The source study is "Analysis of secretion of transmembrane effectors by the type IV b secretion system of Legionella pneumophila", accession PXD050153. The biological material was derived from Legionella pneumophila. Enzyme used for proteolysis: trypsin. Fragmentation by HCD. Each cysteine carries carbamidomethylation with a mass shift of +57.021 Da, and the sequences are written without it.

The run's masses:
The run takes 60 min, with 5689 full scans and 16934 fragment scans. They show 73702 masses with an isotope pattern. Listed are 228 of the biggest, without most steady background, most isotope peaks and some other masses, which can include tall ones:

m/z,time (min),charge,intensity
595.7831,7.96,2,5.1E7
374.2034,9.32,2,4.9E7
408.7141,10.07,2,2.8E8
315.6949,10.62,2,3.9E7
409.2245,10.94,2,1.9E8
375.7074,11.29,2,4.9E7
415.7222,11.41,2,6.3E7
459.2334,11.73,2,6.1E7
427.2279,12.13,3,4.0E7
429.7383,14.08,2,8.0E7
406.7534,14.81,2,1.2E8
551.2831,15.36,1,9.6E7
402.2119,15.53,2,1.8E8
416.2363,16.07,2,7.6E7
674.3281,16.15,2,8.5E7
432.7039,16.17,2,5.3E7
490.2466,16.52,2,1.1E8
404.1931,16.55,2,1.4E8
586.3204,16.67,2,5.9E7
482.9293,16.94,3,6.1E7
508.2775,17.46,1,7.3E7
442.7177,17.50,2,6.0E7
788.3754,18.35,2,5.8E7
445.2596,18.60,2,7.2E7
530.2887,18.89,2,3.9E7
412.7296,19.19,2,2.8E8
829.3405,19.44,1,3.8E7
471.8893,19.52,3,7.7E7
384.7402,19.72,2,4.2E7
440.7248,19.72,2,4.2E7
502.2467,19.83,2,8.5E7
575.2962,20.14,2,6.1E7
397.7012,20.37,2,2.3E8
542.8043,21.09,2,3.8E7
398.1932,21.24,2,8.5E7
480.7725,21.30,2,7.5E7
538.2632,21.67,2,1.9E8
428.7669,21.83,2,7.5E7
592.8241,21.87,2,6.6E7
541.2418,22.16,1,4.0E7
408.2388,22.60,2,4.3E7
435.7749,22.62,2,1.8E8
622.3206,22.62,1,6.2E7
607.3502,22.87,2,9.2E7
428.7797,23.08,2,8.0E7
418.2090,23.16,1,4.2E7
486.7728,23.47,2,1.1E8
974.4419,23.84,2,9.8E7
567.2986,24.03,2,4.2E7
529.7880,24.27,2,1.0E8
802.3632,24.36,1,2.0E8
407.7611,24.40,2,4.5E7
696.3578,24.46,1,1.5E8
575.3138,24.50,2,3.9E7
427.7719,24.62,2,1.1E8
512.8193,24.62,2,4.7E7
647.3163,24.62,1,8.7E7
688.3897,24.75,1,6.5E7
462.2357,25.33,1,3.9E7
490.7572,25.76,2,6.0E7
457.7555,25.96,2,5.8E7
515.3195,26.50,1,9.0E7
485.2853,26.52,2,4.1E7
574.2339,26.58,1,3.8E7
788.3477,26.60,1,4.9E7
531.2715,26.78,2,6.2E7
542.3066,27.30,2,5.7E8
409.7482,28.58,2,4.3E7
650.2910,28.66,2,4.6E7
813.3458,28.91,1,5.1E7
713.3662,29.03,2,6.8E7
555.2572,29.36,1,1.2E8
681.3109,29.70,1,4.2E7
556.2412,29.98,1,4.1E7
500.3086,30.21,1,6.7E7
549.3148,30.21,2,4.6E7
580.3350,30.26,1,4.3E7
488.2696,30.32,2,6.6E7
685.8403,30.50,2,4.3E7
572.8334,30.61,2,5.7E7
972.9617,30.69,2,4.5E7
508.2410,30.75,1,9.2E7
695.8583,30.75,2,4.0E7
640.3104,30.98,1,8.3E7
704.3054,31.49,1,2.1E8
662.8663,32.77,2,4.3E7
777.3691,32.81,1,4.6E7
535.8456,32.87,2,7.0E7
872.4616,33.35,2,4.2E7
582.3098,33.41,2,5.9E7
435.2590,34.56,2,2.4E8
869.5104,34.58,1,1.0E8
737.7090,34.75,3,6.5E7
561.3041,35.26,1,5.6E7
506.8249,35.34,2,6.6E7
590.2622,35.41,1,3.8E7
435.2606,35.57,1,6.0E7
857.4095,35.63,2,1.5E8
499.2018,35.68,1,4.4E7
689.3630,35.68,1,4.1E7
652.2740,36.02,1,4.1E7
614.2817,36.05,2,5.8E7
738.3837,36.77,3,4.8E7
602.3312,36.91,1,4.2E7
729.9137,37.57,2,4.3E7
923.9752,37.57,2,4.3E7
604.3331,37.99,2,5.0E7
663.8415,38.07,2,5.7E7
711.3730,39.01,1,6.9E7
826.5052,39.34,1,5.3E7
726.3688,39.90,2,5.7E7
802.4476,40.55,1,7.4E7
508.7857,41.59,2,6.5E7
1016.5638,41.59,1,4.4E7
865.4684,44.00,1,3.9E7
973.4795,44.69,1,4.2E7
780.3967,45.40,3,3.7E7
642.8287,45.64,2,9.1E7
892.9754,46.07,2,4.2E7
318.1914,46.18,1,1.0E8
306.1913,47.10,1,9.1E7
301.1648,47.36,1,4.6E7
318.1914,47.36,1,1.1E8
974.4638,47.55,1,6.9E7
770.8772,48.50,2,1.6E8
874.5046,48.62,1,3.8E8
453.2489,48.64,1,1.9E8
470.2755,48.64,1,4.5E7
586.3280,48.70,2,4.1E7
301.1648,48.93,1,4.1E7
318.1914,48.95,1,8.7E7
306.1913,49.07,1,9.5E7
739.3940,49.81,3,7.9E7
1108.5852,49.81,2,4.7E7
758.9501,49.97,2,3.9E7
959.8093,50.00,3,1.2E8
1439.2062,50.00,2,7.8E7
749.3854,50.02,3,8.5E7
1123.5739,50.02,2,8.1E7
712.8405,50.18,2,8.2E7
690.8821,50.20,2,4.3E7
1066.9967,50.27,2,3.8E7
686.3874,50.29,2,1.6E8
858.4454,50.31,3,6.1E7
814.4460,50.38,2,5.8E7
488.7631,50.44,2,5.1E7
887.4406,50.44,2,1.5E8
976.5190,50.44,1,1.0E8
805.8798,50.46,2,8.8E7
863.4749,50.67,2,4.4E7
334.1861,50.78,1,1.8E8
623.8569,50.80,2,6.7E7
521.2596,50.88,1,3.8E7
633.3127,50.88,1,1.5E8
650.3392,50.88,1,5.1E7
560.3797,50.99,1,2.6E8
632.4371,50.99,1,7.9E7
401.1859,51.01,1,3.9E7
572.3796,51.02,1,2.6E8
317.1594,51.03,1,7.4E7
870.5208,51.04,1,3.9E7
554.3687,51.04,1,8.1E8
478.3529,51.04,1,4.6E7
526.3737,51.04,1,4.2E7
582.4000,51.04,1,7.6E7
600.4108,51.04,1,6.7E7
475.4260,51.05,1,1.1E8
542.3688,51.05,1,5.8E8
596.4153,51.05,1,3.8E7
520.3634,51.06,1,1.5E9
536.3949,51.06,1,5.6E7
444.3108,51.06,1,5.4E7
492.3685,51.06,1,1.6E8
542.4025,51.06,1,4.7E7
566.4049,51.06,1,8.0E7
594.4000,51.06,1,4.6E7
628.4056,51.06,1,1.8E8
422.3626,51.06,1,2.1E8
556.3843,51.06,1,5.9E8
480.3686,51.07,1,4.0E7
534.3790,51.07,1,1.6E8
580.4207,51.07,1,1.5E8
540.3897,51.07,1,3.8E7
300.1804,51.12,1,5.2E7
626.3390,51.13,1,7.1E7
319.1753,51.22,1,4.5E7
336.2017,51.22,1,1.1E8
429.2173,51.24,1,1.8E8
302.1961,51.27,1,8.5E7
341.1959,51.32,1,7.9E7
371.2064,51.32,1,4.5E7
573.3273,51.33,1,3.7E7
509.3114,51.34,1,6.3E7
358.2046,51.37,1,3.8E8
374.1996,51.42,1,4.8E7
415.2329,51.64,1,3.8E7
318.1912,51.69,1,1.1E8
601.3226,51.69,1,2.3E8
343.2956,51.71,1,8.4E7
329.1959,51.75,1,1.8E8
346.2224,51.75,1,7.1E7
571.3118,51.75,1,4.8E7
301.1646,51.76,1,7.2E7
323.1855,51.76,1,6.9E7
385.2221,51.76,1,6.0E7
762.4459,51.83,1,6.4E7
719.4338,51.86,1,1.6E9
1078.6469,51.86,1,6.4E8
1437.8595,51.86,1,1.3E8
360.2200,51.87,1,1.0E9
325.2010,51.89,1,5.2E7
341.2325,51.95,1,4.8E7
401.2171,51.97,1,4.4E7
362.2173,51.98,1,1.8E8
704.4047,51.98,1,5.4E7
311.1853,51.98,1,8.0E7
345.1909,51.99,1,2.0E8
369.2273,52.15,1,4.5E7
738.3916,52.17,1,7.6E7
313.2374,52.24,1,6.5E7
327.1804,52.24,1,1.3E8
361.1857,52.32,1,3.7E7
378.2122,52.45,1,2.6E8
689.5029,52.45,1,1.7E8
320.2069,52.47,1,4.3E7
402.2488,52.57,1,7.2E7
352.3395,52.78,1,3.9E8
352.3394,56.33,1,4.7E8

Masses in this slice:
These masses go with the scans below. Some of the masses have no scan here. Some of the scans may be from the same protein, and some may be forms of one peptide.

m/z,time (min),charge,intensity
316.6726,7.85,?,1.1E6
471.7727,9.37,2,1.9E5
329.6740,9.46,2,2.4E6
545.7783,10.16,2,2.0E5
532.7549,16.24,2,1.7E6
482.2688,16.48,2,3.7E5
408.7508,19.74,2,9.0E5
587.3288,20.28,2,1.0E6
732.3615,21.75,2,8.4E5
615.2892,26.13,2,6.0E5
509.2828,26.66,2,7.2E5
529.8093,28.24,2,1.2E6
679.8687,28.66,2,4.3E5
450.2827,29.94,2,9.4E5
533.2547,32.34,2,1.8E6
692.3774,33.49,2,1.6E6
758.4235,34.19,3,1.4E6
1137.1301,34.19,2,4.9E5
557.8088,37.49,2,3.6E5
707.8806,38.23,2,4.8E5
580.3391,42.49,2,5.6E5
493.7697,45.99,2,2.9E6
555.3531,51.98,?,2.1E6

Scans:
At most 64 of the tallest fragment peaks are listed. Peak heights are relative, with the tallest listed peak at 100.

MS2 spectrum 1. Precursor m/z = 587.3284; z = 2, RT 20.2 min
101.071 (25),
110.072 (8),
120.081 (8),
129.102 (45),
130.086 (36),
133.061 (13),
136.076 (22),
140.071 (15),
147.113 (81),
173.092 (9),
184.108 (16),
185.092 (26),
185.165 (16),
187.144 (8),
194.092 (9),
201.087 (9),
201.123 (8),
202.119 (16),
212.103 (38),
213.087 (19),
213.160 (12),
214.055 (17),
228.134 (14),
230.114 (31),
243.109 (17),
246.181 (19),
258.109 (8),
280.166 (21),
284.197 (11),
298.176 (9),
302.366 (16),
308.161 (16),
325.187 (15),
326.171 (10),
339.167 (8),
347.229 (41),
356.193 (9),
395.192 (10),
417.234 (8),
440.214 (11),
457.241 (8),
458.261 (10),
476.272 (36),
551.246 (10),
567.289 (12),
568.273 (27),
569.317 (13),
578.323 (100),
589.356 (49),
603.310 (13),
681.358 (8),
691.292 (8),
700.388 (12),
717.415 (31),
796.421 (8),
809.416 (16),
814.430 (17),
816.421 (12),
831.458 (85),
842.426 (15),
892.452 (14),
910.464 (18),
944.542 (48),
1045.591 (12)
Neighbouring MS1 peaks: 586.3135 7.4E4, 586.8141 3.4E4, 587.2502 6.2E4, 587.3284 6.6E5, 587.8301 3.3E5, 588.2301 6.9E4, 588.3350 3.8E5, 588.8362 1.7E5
Peptide call: QTINQLETVK, probability 99%
From: VWA domain-containing protein (JBK99_14025, A0A4Q5N8Q7)
Fragment assignments:
m/z 147.113: y1
m/z 246.181: y2
m/z 347.229: y3
m/z 476.272: y4
m/z 589.356: y5
m/z 717.415: y6
m/z 831.458: y7
m/z 944.542: y8
m/z 1045.591: y9
m/z 230.114: b2
m/z 457.241: b4
m/z 129.102: y1-H2O
m/z 130.086: y1-NH3
m/z 458.261: y4-H2O
m/z 700.388: y6-NH3
m/z 814.430: y7-NH3
m/z 212.103: b2-H2O
m/z 213.087: b2-NH3
m/z 325.187: b3-H2O
m/z 326.171: b3-NH3
m/z 440.214: b4-NH3
m/z 567.289: b5-H2O
m/z 568.273: b5-NH3
m/z 681.358: b6-NH3
m/z 809.416: b7-H2O
m/z 910.464: b8-H2O
m/z 101.071: a1
m/z 202.119: a2
m/z 578.323: parent-H2O(2+)
m/z 201.123: internal TV
m/z 228.134: internal IN
m/z 243.109: internal NQ
m/z 356.193: internal INQ

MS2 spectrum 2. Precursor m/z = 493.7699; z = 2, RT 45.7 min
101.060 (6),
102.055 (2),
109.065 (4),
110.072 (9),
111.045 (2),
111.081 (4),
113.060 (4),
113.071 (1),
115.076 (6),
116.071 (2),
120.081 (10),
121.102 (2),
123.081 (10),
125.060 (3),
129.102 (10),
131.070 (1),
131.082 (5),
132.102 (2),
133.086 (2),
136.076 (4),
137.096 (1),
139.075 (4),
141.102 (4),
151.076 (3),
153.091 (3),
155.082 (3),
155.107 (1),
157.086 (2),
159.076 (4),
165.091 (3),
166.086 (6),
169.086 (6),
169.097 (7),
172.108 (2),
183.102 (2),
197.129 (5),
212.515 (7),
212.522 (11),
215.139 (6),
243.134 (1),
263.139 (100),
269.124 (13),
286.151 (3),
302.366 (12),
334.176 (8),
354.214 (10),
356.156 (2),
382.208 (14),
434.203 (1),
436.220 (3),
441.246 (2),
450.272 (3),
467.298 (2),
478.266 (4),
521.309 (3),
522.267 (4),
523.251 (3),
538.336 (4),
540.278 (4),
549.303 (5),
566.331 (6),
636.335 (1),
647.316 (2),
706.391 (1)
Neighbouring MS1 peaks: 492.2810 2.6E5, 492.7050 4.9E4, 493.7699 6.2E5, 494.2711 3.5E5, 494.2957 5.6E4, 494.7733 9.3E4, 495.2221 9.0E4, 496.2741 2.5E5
Peptide call: no confident match

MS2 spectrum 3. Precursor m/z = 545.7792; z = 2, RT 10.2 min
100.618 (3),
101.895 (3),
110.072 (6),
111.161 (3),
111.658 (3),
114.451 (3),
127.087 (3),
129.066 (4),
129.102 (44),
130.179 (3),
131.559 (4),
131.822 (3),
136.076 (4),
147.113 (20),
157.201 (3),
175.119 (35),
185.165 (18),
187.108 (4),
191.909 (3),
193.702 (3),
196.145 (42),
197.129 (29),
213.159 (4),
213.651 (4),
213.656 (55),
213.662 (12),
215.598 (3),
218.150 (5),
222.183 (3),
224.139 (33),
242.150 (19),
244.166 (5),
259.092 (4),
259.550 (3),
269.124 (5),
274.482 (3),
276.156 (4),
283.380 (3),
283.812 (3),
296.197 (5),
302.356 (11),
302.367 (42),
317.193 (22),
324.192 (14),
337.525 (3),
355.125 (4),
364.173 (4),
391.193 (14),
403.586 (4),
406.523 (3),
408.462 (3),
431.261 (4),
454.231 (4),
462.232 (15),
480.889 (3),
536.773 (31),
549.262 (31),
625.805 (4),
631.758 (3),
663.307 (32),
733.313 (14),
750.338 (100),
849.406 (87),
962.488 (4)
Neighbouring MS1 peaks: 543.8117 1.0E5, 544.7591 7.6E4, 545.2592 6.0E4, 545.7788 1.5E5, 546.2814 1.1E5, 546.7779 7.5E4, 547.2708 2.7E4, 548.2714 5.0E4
Peptide call: QLVSNSASER, probability 99%
From: SDR family NAD(P)-dependent oxidoreductase (JBJ86_10440, A0AAN5T143)
Fragment assignments:
m/z 175.119: y1
m/z 391.193: y3
m/z 462.232: y4
m/z 549.262: y5
m/z 663.307: y6
m/z 750.338: y7
m/z 849.406: y8
m/z 962.488: y9
m/z 242.150: b2
m/z 733.313: y7-NH3
m/z 224.139: b2-H2O
m/z 324.192: b3-NH3
m/z 536.773: parent-H2O(2+)
m/z 185.165: internal LV-CO
m/z 187.108: internal VS
m/z 213.159: internal LV

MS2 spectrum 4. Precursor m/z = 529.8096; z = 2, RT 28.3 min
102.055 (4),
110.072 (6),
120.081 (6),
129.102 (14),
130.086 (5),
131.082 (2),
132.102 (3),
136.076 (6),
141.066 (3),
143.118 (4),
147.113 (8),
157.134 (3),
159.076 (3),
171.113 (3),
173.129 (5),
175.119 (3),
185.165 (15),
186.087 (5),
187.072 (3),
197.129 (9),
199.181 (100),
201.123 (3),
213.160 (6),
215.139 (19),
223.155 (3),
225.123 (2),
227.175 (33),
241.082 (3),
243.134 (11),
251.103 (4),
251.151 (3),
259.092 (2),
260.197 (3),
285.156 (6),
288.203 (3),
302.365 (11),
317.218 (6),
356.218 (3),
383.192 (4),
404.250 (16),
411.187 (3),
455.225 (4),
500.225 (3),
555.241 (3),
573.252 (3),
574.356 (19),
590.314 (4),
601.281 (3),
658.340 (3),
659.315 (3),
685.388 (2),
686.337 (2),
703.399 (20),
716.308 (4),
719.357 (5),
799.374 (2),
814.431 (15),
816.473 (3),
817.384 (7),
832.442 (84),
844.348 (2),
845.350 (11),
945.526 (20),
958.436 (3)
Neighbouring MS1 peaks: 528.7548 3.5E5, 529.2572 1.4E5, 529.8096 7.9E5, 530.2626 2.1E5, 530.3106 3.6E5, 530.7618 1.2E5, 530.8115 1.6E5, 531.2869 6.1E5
Peptide call: LLEEGLSGIK, probability 99%
From: SDR family NAD(P)-dependent oxidoreductase (JBJ86_10440, A0AAN5T143)
Fragment assignments:
m/z 147.113: y1
m/z 260.197: y2
m/z 317.218: y3
m/z 404.250: y4
m/z 574.356: y6
m/z 703.399: y7
m/z 832.442: y8
m/z 945.526: y9
m/z 227.175: b2
m/z 356.218: b3
m/z 129.102: y1-H2O
m/z 130.086: y1-NH3
m/z 685.388: y7-H2O
m/z 814.431: y8-H2O
m/z 199.181: a2
m/z 143.118: internal GL-CO
m/z 159.076: internal EG-CO
m/z 171.113: internal GL
m/z 173.129: internal LS-CO
m/z 187.072: internal EG
m/z 201.123: internal LS
m/z 215.139: internal LE-CO
m/z 225.123: internal LE-H2O
m/z 241.082: internal EE-H2O
m/z 243.134: internal LE
m/z 259.092: internal EE
m/z 102.055: immonium E

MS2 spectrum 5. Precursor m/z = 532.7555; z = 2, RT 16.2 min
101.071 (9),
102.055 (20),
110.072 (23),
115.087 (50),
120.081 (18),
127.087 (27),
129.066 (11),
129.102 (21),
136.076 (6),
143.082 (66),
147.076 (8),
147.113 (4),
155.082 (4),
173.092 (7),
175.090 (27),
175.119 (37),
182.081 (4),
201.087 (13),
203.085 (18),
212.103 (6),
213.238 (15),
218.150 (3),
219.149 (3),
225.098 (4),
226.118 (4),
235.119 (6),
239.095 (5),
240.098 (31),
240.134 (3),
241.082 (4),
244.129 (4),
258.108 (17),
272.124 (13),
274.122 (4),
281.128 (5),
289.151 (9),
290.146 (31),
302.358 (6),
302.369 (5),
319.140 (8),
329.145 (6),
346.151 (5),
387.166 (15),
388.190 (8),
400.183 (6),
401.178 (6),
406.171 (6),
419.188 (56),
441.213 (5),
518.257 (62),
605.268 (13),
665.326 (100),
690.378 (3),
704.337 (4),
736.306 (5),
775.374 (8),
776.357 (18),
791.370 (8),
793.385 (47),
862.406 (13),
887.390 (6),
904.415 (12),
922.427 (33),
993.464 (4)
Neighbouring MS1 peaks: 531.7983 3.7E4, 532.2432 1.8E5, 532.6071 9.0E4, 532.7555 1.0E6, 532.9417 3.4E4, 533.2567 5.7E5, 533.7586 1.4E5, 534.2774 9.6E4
Peptide call: AAEQFVEDR, probability 99%
From: VWA domain-containing protein (JBK99_14025, A0A4Q5N8Q7)
Fragment assignments:
m/z 175.119: y1
m/z 290.146: y2
m/z 419.188: y3
m/z 518.257: y4
m/z 665.326: y5
m/z 793.385: y6
m/z 922.427: y7
m/z 993.464: y8
m/z 143.082: b2
m/z 272.124: b3
m/z 400.183: b4
m/z 401.178: y3-H2O
m/z 776.357: y6-NH3
m/z 388.190: y6-H2O(2+)
m/z 904.415: y7-H2O
m/z 115.087: a2
m/z 244.129: a3
m/z 173.092: internal AE-CO
m/z 201.087: internal AE
m/z 240.098: internal EQ-H2O
m/z 258.108: internal EQ
m/z 329.145: internal AEQ
m/z 101.071: immonium Q
m/z 102.055: immonium E
m/z 120.081: immonium F

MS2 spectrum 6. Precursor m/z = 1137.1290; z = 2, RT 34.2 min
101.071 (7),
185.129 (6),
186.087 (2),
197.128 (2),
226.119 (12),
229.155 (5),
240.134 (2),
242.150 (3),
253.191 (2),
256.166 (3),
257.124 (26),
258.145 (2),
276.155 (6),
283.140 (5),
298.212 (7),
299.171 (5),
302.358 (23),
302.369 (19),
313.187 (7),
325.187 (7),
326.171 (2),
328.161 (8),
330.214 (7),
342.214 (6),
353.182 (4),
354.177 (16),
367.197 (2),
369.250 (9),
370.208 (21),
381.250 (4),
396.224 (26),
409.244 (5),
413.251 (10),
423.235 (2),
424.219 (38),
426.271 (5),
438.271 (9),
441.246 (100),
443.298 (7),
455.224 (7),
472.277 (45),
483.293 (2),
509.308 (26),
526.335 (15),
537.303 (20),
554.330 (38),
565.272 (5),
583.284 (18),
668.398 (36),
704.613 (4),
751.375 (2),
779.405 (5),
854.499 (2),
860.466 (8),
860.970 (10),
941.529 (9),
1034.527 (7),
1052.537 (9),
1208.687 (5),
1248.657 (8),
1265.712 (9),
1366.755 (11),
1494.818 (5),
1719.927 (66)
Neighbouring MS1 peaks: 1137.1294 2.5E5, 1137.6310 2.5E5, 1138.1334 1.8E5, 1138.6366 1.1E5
Peptide call: AGQLAIPQQTGAPVSSVPVPVEK, probability 99%
From: Protein-export membrane protein SecG (secG, A0A1S0VIN1)
Fragment assignments:
m/z 276.155: y2
m/z 472.277: y4
m/z 668.398: y6
m/z 854.499: y8
m/z 941.529: y9
m/z 1208.687: y12
m/z 1265.712: y13
m/z 1366.755: y14
m/z 1494.818: y15
m/z 1719.927: y17
m/z 860.466: y17(2+)
m/z 257.124: b3
m/z 370.208: b4
m/z 441.246: b5
m/z 554.330: b6
m/z 258.145: y2-H2O
m/z 353.182: b4-NH3
m/z 423.235: b5-H2O
m/z 424.219: b5-NH3
m/z 537.303: b6-NH3
m/z 101.071: a2
m/z 342.214: a4
m/z 413.251: a5
m/z 526.335: a6
m/z 185.129: internal LA
m/z 186.087: internal GQ
m/z 197.128: internal PV
m/z 226.119: internal PQ
m/z 242.150: internal QL
m/z 298.212: internal LAI
m/z 299.171: internal GQL
m/z 313.187: internal QLA
m/z 325.187: internal GAPV
m/z 326.171: internal PVE
m/z 354.177: internal PQQ
m/z 426.271: internal QLAI
m/z 455.224: internal PQQT
m/z 583.284: internal PQQTGA
m/z 860.970: y17(2+) iso1

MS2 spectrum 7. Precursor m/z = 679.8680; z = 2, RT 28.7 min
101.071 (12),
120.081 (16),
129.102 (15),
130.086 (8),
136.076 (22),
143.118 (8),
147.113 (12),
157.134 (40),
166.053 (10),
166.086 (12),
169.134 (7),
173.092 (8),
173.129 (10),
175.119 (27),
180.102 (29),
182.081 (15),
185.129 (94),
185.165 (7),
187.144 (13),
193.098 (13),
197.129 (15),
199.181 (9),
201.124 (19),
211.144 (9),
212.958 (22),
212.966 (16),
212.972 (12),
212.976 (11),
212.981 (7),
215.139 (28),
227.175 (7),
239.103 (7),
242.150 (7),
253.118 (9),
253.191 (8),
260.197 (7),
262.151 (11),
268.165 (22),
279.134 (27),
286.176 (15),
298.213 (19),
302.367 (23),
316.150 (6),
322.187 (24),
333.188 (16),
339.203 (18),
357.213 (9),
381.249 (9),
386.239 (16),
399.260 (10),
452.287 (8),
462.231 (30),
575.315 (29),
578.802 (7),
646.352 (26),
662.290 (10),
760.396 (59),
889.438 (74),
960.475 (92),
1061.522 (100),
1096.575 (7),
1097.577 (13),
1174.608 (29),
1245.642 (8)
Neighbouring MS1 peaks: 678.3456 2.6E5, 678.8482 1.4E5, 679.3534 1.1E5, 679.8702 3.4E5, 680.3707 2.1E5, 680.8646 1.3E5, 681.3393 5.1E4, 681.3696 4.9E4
Peptide call: LALTAENAIEASR, probability 99%
From: SDR family NAD(P)-dependent oxidoreductase (JBJ86_10440, A0AAN5T143)
Fragment assignments:
m/z 175.119: y1
m/z 262.151: y2
m/z 333.188: y3
m/z 462.231: y4
m/z 575.315: y5
m/z 646.352: y6
m/z 760.396: y7
m/z 889.438: y8
m/z 960.475: y9
m/z 1061.522: y10
m/z 1174.608: y11
m/z 1245.642: y12
m/z 185.129: b2
m/z 298.213: b3
m/z 399.260: b4
m/z 1097.577: b11
m/z 578.802: y11-H2O(2+)
m/z 381.249: b4-H2O
m/z 452.287: b5-H2O
m/z 157.134: a2
m/z 173.092: internal TA
m/z 187.144: internal LT-CO
m/z 197.129: internal LT-H2O
m/z 215.139: internal LT
m/z 268.165: internal ALT-H2O
m/z 286.176: internal ALT
m/z 357.213: internal ALTA

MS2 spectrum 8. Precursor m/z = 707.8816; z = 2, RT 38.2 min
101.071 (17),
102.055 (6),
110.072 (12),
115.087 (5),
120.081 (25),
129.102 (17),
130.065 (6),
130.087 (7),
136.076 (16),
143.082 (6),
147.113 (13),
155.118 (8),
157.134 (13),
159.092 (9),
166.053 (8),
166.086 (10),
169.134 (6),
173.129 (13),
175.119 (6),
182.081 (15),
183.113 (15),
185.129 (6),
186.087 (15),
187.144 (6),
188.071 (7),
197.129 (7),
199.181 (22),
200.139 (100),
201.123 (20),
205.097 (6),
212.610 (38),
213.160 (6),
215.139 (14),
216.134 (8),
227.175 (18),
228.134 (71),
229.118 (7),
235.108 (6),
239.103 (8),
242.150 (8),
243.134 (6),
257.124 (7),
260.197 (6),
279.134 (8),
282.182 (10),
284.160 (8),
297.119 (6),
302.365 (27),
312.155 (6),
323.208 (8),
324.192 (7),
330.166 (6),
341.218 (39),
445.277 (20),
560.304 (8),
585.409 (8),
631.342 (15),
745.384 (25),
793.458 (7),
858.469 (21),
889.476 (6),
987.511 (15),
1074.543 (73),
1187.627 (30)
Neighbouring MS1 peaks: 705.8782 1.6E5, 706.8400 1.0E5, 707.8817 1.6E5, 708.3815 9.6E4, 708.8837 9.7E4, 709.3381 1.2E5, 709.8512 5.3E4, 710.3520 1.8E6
Peptide call: NLLSELNADGQLK, probability 99%
From: SDR family NAD(P)-dependent oxidoreductase (JBJ86_10440, A0AAN5T143)
Fragment assignments:
m/z 147.113: y1
m/z 260.197: y2
m/z 445.277: y4
m/z 560.304: y5
m/z 631.342: y6
m/z 745.384: y7
m/z 858.469: y8
m/z 987.511: y9
m/z 1074.543: y10
m/z 1187.627: y11
m/z 228.134: b2
m/z 341.218: b3
m/z 129.102: y1-H2O
m/z 130.087: y1-NH3
m/z 323.208: b3-H2O
m/z 324.192: b3-NH3
m/z 200.139: a2
m/z 173.129: internal LS-CO
m/z 183.113: internal LS-H2O
m/z 186.087: internal NA
m/z 199.181: internal LL-CO
m/z 201.123: internal LS
m/z 215.139: internal EL-CO
m/z 227.175: internal LL
m/z 242.150: internal QL
m/z 243.134: internal EL
m/z 312.155: internal LSE-H2O
m/z 330.166: internal LSE
m/z 101.071: immonium Q
m/z 102.055: immonium E

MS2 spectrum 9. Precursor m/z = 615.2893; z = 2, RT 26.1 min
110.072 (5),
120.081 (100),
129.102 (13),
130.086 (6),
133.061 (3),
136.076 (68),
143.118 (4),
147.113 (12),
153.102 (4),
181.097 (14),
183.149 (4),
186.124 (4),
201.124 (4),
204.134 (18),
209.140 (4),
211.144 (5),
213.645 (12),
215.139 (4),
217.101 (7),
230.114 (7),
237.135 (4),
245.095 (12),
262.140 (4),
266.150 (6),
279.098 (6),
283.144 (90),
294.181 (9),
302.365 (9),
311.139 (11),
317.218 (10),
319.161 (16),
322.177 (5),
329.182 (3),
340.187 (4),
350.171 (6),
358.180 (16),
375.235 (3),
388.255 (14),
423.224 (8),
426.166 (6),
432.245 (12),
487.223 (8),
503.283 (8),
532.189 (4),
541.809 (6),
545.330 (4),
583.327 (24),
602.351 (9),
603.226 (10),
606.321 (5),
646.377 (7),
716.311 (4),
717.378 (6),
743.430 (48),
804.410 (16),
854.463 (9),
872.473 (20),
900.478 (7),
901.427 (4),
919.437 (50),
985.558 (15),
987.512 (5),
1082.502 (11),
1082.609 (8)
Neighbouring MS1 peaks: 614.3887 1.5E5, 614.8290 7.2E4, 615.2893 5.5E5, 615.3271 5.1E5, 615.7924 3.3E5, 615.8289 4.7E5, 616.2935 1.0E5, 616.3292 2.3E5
Peptide call: FYDSDVDALGK, probability 99%
From: SDR family NAD(P)-dependent oxidoreductase (JBJ86_10440, A0AAN5T143)
Fragment assignments:
m/z 147.113: y1
m/z 204.134: y2
m/z 317.218: y3
m/z 388.255: y4
m/z 503.283: y5
m/z 602.351: y6
m/z 717.378: y7
m/z 804.410: y8
m/z 919.437: y9
m/z 1082.502: y10
m/z 311.139: b2
m/z 426.166: b3
m/z 129.102: y1-H2O
m/z 130.086: y1-NH3
m/z 186.124: y2-H2O
m/z 901.427: y9-H2O
m/z 283.144: a2
m/z 279.098: internal YD
m/z 120.081: immonium F
m/z 136.076: immonium Y
Likely also present: M(ox)PIEPTIIGDK (2+, m/z 615.33): b2 245.095, y2 262.140, y3 319.161, b3 358.180, y4 432.245, b4 487.223, y5 545.330, y6 646.377, y7 743.430, y8 872.473, y9 985.558, y10 1082.609

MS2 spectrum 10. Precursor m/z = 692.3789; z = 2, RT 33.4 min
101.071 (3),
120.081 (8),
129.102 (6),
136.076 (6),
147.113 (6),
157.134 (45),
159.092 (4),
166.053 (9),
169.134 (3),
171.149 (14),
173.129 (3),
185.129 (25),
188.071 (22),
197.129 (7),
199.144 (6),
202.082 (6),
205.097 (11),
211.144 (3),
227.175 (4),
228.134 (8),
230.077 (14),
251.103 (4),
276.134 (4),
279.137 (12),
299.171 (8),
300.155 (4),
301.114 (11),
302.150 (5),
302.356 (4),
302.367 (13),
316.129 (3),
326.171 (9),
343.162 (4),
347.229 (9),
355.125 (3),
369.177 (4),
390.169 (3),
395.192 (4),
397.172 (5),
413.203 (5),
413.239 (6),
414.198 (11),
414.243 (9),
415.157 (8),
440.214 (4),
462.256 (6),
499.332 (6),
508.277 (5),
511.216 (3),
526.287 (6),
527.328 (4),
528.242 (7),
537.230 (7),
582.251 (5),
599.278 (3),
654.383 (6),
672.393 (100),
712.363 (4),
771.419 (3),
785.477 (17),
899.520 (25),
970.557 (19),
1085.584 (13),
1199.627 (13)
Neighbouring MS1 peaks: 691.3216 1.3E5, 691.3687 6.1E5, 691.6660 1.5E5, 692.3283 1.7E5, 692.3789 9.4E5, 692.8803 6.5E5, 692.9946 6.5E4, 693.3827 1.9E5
Peptide call: ALNDANIPLDSLK, probability 99%
From: SDR family NAD(P)-dependent oxidoreductase (JBJ86_10440, A0AAN5T143)
Fragment assignments:
m/z 147.113: y1
m/z 347.229: y3
m/z 462.256: y4
m/z 672.393: y6
m/z 785.477: y7
m/z 899.520: y8
m/z 970.557: y9
m/z 1085.584: y10
m/z 1199.627: y11
m/z 185.129: b2
m/z 299.171: b3
m/z 414.198: b4
m/z 599.278: b6
m/z 712.363: b7
m/z 129.102: y1-H2O
m/z 654.383: y6-H2O
m/z 397.172: b4-NH3
m/z 582.251: b6-NH3
m/z 157.134: a2
m/z 202.082: internal ND-CO
m/z 211.144: internal IP
m/z 228.134: internal LN
m/z 230.077: internal ND
m/z 301.114: internal NDA
m/z 326.171: internal PLD
m/z 343.162: internal LND
m/z 413.203: internal PLDS
m/z 415.157: internal NDAN
m/z 526.287: internal PLDSL

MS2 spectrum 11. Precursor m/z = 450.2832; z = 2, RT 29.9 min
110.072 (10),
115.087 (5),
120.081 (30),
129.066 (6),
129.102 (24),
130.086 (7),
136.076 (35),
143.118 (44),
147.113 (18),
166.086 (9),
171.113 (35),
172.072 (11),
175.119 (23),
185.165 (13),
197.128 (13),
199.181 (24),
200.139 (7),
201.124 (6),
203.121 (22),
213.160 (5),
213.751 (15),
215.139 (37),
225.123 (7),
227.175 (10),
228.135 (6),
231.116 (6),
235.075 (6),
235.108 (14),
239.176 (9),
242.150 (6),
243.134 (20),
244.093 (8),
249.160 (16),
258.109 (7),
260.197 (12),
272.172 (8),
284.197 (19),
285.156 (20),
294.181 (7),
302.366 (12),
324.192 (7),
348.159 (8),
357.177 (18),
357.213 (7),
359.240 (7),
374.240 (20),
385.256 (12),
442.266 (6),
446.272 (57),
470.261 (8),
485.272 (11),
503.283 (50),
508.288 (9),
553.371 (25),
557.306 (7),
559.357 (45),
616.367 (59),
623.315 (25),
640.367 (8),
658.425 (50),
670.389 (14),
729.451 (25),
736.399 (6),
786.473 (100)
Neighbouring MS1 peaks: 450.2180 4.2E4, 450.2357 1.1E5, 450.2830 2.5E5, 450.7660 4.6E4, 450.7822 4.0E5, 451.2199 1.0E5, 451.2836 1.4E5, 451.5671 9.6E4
Peptide call: LGLIENIK, probability 99%
From: SDR family NAD(P)-dependent oxidoreductase (JBJ86_10440, A0AAN5T143)
Fragment assignments:
m/z 147.113: y1
m/z 260.197: y2
m/z 374.240: y3
m/z 503.283: y4
m/z 616.367: y5
m/z 729.451: y6
m/z 786.473: y7
m/z 171.113: b2
m/z 284.197: b3
m/z 640.367: b6
m/z 129.102: y1-H2O
m/z 130.086: y1-NH3
m/z 357.213: y3-NH3
m/z 485.272: y4-H2O
m/z 143.118: a2
m/z 357.177: internal IEN
m/z 470.261: internal LIEN

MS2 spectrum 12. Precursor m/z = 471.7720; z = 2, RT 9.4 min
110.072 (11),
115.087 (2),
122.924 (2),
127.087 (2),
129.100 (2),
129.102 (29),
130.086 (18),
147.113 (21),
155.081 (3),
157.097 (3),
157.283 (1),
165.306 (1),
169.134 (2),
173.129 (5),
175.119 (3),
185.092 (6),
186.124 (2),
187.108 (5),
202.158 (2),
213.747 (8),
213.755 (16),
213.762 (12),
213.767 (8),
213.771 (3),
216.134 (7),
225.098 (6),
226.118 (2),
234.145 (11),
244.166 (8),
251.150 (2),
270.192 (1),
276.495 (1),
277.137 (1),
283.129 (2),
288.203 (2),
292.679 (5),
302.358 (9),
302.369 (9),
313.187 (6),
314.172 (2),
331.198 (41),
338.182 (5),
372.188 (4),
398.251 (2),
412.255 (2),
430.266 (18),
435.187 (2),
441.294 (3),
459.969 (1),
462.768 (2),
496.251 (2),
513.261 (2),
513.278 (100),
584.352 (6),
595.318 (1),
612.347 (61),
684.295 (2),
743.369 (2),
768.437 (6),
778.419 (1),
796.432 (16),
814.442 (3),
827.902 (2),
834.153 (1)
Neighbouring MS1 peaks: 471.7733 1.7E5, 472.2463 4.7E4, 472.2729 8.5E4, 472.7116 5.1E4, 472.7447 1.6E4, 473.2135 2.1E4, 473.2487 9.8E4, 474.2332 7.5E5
Peptide call: RLQDVPSK, probability 99%
From: VWA domain-containing protein (JBK99_14025, A0A4Q5N8Q7)
Fragment assignments:
m/z 147.113: y1
m/z 234.145: y2
m/z 331.198: y3
m/z 430.266: y4
m/z 270.192: b2
m/z 398.251: b3
m/z 513.278: b4
m/z 612.347: b5
m/z 796.432: b7
m/z 129.102: y1-H2O
m/z 130.086: y1-NH3
m/z 216.134: y2-H2O
m/z 313.187: y3-H2O
m/z 314.172: y3-NH3
m/z 412.255: y4-H2O
m/z 496.251: b4-NH3
m/z 595.318: b5-NH3
m/z 778.419: b7-H2O
m/z 584.352: a5
m/z 768.437: a7
m/z 462.768: parent-H2O(2+)
m/z 157.097: internal PS-CO
m/z 185.092: internal PS

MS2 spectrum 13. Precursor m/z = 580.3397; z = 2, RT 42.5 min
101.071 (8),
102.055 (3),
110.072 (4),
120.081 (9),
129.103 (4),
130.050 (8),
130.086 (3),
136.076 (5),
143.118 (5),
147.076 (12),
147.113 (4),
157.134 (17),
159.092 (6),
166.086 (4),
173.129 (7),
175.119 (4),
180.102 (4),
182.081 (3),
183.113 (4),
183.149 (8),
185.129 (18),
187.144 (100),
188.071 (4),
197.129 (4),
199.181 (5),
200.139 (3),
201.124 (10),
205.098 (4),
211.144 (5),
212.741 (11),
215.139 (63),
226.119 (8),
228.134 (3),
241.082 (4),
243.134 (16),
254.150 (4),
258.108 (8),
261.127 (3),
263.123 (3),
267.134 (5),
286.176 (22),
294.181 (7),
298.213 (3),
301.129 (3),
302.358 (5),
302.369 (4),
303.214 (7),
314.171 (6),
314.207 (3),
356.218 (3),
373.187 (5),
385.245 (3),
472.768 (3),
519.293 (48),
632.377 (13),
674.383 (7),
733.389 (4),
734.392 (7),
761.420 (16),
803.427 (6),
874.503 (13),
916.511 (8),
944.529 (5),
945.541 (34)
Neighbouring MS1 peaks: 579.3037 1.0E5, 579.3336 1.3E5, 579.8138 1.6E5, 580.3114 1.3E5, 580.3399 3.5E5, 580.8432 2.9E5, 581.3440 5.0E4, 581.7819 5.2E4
Peptide call: TLALELPQFK, probability 99%
From: SDR family NAD(P)-dependent oxidoreductase (JBJ86_10440, A0AAN5T143)
Fragment assignments:
m/z 147.113: y1
m/z 294.181: y2
m/z 519.293: y4
m/z 632.377: y5
m/z 761.420: y6
m/z 874.503: y7
m/z 945.541: y8
m/z 215.139: b2
m/z 286.176: b3
m/z 129.103: y1-H2O
m/z 130.086: y1-NH3
m/z 197.129: b2-H2O
m/z 187.144: a2
m/z 157.134: internal LA-CO
m/z 183.149: internal LP-CO
m/z 185.129: internal LA
m/z 211.144: internal LP
m/z 226.119: internal PQ
m/z 243.134: internal LE
m/z 298.213: internal LAL
m/z 314.171: internal ALE
m/z 356.218: internal LEL
m/z 373.187: internal PQF
m/z 101.071: immonium Q
m/z 102.055: immonium E
m/z 120.081: immonium F

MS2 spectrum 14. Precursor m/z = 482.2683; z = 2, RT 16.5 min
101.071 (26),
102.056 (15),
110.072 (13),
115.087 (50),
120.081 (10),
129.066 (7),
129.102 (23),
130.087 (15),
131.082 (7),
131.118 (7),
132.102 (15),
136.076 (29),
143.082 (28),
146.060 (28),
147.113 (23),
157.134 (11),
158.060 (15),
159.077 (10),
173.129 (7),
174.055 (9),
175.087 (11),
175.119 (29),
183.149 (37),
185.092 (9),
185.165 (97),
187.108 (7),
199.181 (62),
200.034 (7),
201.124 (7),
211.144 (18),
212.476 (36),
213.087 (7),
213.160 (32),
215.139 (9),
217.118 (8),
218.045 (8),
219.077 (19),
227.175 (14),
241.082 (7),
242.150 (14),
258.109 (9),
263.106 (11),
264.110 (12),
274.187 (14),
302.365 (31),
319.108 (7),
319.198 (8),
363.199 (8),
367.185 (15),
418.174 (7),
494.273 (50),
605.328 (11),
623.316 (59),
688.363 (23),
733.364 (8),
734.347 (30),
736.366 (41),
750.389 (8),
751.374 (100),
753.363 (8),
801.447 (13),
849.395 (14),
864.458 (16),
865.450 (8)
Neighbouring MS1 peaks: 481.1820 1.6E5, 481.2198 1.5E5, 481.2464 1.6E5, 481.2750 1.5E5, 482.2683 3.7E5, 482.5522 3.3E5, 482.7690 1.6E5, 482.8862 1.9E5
Peptide call: VLQEGYVR, probability 99%
From: SDR family NAD(P)-dependent oxidoreductase (JBJ86_10440, A0AAN5T143)
Fragment assignments:
m/z 175.119: y1
m/z 274.187: y2
m/z 494.273: y4
m/z 623.316: y5
m/z 751.374: y6
m/z 864.458: y7
m/z 213.160: b2
m/z 733.364: y6-H2O
m/z 734.347: y6-NH3
m/z 367.185: y6-H2O(2+)
m/z 185.165: a2
m/z 101.071: immonium Q
m/z 102.056: immonium E
m/z 136.076: immonium Y

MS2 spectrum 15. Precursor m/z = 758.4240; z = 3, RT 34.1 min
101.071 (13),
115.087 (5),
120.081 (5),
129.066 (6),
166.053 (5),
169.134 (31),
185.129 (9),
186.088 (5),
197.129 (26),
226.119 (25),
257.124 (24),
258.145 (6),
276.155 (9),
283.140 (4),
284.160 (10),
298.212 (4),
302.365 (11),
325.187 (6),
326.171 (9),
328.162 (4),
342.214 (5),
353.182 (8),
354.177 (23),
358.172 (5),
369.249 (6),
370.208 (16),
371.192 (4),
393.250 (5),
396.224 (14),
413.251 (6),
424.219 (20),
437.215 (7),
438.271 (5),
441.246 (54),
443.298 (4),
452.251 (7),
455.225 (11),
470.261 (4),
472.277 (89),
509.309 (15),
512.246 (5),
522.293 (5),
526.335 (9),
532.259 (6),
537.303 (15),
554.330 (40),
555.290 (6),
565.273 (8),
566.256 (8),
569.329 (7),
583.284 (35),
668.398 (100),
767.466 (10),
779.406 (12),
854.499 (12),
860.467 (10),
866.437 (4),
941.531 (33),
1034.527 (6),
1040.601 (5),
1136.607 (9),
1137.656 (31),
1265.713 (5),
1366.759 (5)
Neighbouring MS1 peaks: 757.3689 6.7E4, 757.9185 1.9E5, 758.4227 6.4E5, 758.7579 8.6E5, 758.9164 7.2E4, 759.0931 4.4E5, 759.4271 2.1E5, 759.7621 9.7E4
Same neutral mass as scan 6, at another charge and at about the same time. Shared peaks include that scan's y2, y4, y6, y8, y9, y13, y14 and y17(2+).
Peptide call: AGQLAIPQQTGAPVSSVPVPVEK, probability 99%
From: Protein-export membrane protein SecG (secG, A0A1S0VIN1)
Fragment assignments:
m/z 276.155: y2
m/z 472.277: y4
m/z 668.398: y6
m/z 767.466: y7
m/z 854.499: y8
m/z 941.531: y9
m/z 1040.601: y10
m/z 1137.656: y11
m/z 569.329: y11(2+)
m/z 1265.713: y13
m/z 1366.759: y14
m/z 860.467: y17(2+)
m/z 129.066: b2
m/z 257.124: b3
m/z 370.208: b4
m/z 441.246: b5
m/z 554.330: b6
m/z 1136.607: b12
m/z 258.145: y2-H2O
m/z 353.182: b4-NH3
m/z 424.219: b5-NH3
m/z 537.303: b6-NH3
m/z 101.071: a2
m/z 342.214: a4
m/z 413.251: a5
m/z 526.335: a6
m/z 169.134: internal PV-CO
m/z 185.129: internal LA
m/z 186.088: internal GQ
m/z 197.129: internal PV
m/z 226.119: internal PQ
m/z 284.160: internal PVS
m/z 298.212: internal LAI
m/z 325.187: internal GAPV
m/z 326.171: internal PVE
m/z 354.177: internal PQQ
m/z 358.172: internal QQT
m/z 371.192: internal PVSS
m/z 393.250: internal VPVP
m/z 455.225: internal PQQT
m/z 470.261: internal PVSSV
m/z 512.246: internal PQQTG
m/z 522.293: internal PVPVE
m/z 583.284: internal PQQTGA

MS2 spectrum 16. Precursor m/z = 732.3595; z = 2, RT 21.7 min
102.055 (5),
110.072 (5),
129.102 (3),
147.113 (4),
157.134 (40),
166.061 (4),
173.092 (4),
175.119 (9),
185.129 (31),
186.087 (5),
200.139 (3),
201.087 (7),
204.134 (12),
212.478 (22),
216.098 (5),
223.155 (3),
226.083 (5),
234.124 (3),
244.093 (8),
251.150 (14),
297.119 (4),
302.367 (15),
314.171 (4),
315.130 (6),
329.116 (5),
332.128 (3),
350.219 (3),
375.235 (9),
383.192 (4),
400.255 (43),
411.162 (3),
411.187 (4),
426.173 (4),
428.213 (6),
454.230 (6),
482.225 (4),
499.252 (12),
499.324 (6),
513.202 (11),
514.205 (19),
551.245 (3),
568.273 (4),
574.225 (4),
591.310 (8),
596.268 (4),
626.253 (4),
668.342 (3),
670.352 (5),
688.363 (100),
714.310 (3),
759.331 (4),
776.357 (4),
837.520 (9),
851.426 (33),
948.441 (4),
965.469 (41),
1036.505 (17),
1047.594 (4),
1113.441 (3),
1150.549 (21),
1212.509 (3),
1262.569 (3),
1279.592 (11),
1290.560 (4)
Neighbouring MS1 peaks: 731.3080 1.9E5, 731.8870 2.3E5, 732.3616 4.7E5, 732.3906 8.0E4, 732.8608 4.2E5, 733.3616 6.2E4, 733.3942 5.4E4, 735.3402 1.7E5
Peptide call: ALENANYPSESLR, probability 99%
From: SDR family NAD(P)-dependent oxidoreductase (JBJ86_10440, A0AAN5T143)
Fragment assignments:
m/z 175.119: y1
m/z 375.235: y3
m/z 591.310: y5
m/z 688.363: y6
m/z 851.426: y7
m/z 965.469: y8
m/z 1036.505: y9
m/z 1150.549: y10
m/z 1279.592: y11
m/z 185.129: b2
m/z 314.171: b3
m/z 428.213: b4
m/z 499.252: b5
m/z 776.357: b7
m/z 670.352: y6-H2O
m/z 948.441: y8-NH3
m/z 1262.569: y11-NH3
m/z 411.187: b4-NH3
m/z 482.225: b5-NH3
m/z 596.268: b6-NH3
m/z 759.331: b7-NH3
m/z 157.134: a2
m/z 186.087: internal NA
m/z 216.098: internal EN-CO
m/z 226.083: internal EN-H2O
m/z 244.093: internal EN
m/z 297.119: internal ENA-H2O
m/z 315.130: internal ENA
m/z 102.055: immonium E

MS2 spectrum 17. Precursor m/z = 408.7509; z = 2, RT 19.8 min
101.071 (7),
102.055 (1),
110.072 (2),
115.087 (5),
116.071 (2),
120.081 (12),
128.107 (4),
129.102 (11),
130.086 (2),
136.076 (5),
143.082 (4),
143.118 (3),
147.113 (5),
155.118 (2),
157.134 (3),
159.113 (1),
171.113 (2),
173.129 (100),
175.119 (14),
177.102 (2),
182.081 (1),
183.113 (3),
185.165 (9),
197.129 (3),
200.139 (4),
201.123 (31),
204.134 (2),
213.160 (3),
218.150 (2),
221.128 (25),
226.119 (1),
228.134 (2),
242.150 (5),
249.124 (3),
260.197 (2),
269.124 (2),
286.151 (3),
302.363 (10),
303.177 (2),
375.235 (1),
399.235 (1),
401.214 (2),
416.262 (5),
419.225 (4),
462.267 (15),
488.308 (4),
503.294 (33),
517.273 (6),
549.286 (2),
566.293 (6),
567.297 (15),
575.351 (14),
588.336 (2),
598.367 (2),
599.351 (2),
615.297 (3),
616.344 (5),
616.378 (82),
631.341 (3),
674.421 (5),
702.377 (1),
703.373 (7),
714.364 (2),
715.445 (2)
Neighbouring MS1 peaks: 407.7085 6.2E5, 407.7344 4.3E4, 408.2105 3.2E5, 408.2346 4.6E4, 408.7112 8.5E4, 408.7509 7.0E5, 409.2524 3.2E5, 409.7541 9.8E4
Peptide call: TVISLQR, probability 99%
From: SDR family NAD(P)-dependent oxidoreductase (JBJ86_10440, A0AAN5T143)
Fragment assignments:
m/z 175.119: y1
m/z 303.177: y2
m/z 416.262: y3
m/z 503.294: y4
m/z 616.378: y5
m/z 715.445: y6
m/z 201.123: b2
m/z 286.151: y2-NH3
m/z 399.235: y3-NH3
m/z 598.367: y5-H2O
m/z 599.351: y5-NH3
m/z 183.113: b2-H2O
m/z 173.129: a2
m/z 185.165: internal VI-CO
m/z 213.160: internal VI
m/z 242.150: internal LQ
m/z 101.071: immonium Q

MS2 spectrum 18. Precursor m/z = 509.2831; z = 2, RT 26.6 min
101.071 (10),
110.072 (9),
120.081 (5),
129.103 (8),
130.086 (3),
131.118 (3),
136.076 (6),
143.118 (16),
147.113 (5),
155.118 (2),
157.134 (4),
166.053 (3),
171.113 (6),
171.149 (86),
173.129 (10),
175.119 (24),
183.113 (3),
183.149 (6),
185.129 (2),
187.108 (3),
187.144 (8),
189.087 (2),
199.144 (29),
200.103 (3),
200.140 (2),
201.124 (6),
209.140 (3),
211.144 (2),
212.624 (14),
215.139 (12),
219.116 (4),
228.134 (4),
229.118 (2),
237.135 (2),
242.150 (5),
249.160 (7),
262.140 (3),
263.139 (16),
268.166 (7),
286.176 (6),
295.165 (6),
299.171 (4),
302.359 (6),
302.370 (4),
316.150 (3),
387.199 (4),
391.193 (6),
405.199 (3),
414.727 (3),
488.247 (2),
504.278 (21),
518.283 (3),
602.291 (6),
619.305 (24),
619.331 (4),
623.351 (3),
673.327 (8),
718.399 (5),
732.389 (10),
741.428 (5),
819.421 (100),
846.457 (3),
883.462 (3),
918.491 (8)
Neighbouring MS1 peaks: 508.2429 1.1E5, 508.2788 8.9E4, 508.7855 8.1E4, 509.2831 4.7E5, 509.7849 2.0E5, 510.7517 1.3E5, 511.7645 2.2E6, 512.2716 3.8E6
Peptide call: VVSLDITDR, probability 99%
From: SDR family NAD(P)-dependent oxidoreductase (JBJ86_10440, A0AAN5T143)
Fragment assignments:
m/z 175.119: y1
m/z 391.193: y3
m/z 504.278: y4
m/z 619.305: y5
m/z 732.389: y6
m/z 819.421: y7
m/z 918.491: y8
m/z 199.144: b2
m/z 286.176: b3
m/z 268.166: b3-H2O
m/z 171.149: a2
m/z 173.129: internal SL-CO
m/z 183.113: internal SL-H2O
m/z 187.108: internal VS
m/z 187.144: internal IT-CO
m/z 201.124: internal SL
m/z 215.139: internal IT
m/z 229.118: internal LD
m/z 316.150: internal SLD

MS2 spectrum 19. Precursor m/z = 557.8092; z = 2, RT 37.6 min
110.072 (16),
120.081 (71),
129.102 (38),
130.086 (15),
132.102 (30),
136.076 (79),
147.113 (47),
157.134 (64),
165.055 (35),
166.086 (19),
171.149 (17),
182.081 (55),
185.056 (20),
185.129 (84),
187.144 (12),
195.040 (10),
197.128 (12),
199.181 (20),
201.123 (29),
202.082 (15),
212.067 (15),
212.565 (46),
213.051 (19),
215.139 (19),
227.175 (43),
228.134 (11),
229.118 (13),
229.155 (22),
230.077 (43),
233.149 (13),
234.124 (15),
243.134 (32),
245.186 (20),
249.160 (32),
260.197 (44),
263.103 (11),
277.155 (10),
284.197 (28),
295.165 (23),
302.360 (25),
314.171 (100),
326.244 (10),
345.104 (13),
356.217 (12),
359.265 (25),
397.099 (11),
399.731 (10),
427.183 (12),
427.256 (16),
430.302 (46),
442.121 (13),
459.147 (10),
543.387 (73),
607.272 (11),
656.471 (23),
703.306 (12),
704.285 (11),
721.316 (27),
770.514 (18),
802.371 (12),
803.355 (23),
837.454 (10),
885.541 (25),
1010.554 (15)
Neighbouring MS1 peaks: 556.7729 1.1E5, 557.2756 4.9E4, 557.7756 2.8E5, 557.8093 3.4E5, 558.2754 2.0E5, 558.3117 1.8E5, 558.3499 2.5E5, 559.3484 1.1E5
Peptide call: DNDNILAVIK, probability 99%
From: SDR family NAD(P)-dependent oxidoreductase (JBJ86_10440, A0AAN5T143)
Fragment assignments:
m/z 147.113: y1
m/z 260.197: y2
m/z 359.265: y3
m/z 430.302: y4
m/z 543.387: y5
m/z 656.471: y6
m/z 770.514: y7
m/z 885.541: y8
m/z 230.077: b2
m/z 345.104: b3
m/z 459.147: b4
m/z 129.102: y1-H2O
m/z 130.086: y1-NH3
m/z 212.067: b2-H2O
m/z 213.051: b2-NH3
m/z 442.121: b4-NH3
m/z 202.082: a2
m/z 284.197: internal LAV

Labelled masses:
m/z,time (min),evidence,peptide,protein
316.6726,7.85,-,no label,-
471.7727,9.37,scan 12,RLQDVPSK,VWA domain-containing protein (A0A4Q5N8Q7)
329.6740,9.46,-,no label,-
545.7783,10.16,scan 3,QLVSNSASER,SDR family NAD(P)-dependent oxidoreductase (A0AAN5T143)
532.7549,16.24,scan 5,AAEQFVEDR,VWA domain-containing protein (A0A4Q5N8Q7)
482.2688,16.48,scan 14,VLQEGYVR,SDR family NAD(P)-dependent oxidoreductase (A0AAN5T143)
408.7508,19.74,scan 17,TVISLQR,SDR family NAD(P)-dependent oxidoreductase (A0AAN5T143)
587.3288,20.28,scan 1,QTINQLETVK,VWA domain-containing protein (A0A4Q5N8Q7)
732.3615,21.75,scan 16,ALENANYPSESLR,SDR family NAD(P)-dependent oxidoreductase (A0AAN5T143)
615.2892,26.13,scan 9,FYDSDVDALGK,SDR family NAD(P)-dependent oxidoreductase (A0AAN5T143)
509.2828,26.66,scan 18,VVSLDITDR,SDR family NAD(P)-dependent oxidoreductase (A0AAN5T143)
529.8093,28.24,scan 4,LLEEGLSGIK,SDR family NAD(P)-dependent oxidoreductase (A0AAN5T143)
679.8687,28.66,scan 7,LALTAENAIEASR,SDR family NAD(P)-dependent oxidoreductase (A0AAN5T143)
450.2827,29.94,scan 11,LGLIENIK,SDR family NAD(P)-dependent oxidoreductase (A0AAN5T143)
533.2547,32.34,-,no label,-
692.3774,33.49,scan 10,ALNDANIPLDSLK,SDR family NAD(P)-dependent oxidoreductase (A0AAN5T143)
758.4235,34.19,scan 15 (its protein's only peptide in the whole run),AGQLAIPQQTGAPVSSVPVPVEK,secG (rests on one peptide)
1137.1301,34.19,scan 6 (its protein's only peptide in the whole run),AGQLAIPQQTGAPVSSVPVPVEK,secG (rests on one peptide)
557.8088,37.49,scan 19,DNDNILAVIK,SDR family NAD(P)-dependent oxidoreductase (A0AAN5T143)
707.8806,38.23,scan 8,NLLSELNADGQLK,SDR family NAD(P)-dependent oxidoreductase (A0AAN5T143)
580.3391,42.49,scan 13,TLALELPQFK,SDR family NAD(P)-dependent oxidoreductase (A0AAN5T143)
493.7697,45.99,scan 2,no label,-
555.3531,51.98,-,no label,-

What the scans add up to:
- Scans 1, 5 and 12: 3 peptides of VWA domain-containing protein (JBK99_14025, A0A4Q5N8Q7). These scans cover residues 131-139, 194-201 and 291-300 of its 352 residues.
- Scans 3, 4, 7, 8, 9, 10, 11, 13, 14, 16, 17, 18 and 19: 13 peptides of SDR family NAD(P)-dependent oxidoreductase (JBJ86_10440, A0AAN5T143). These scans cover residues 118-130, 745-755, 955-964, 1414-1423, 1543-1551, 1556-1568, 1884-1893, 1921-1928, 1959-1971, 2222-2228, 2349-2361, 2603-2610 and 2902-2911 of its 3780 residues.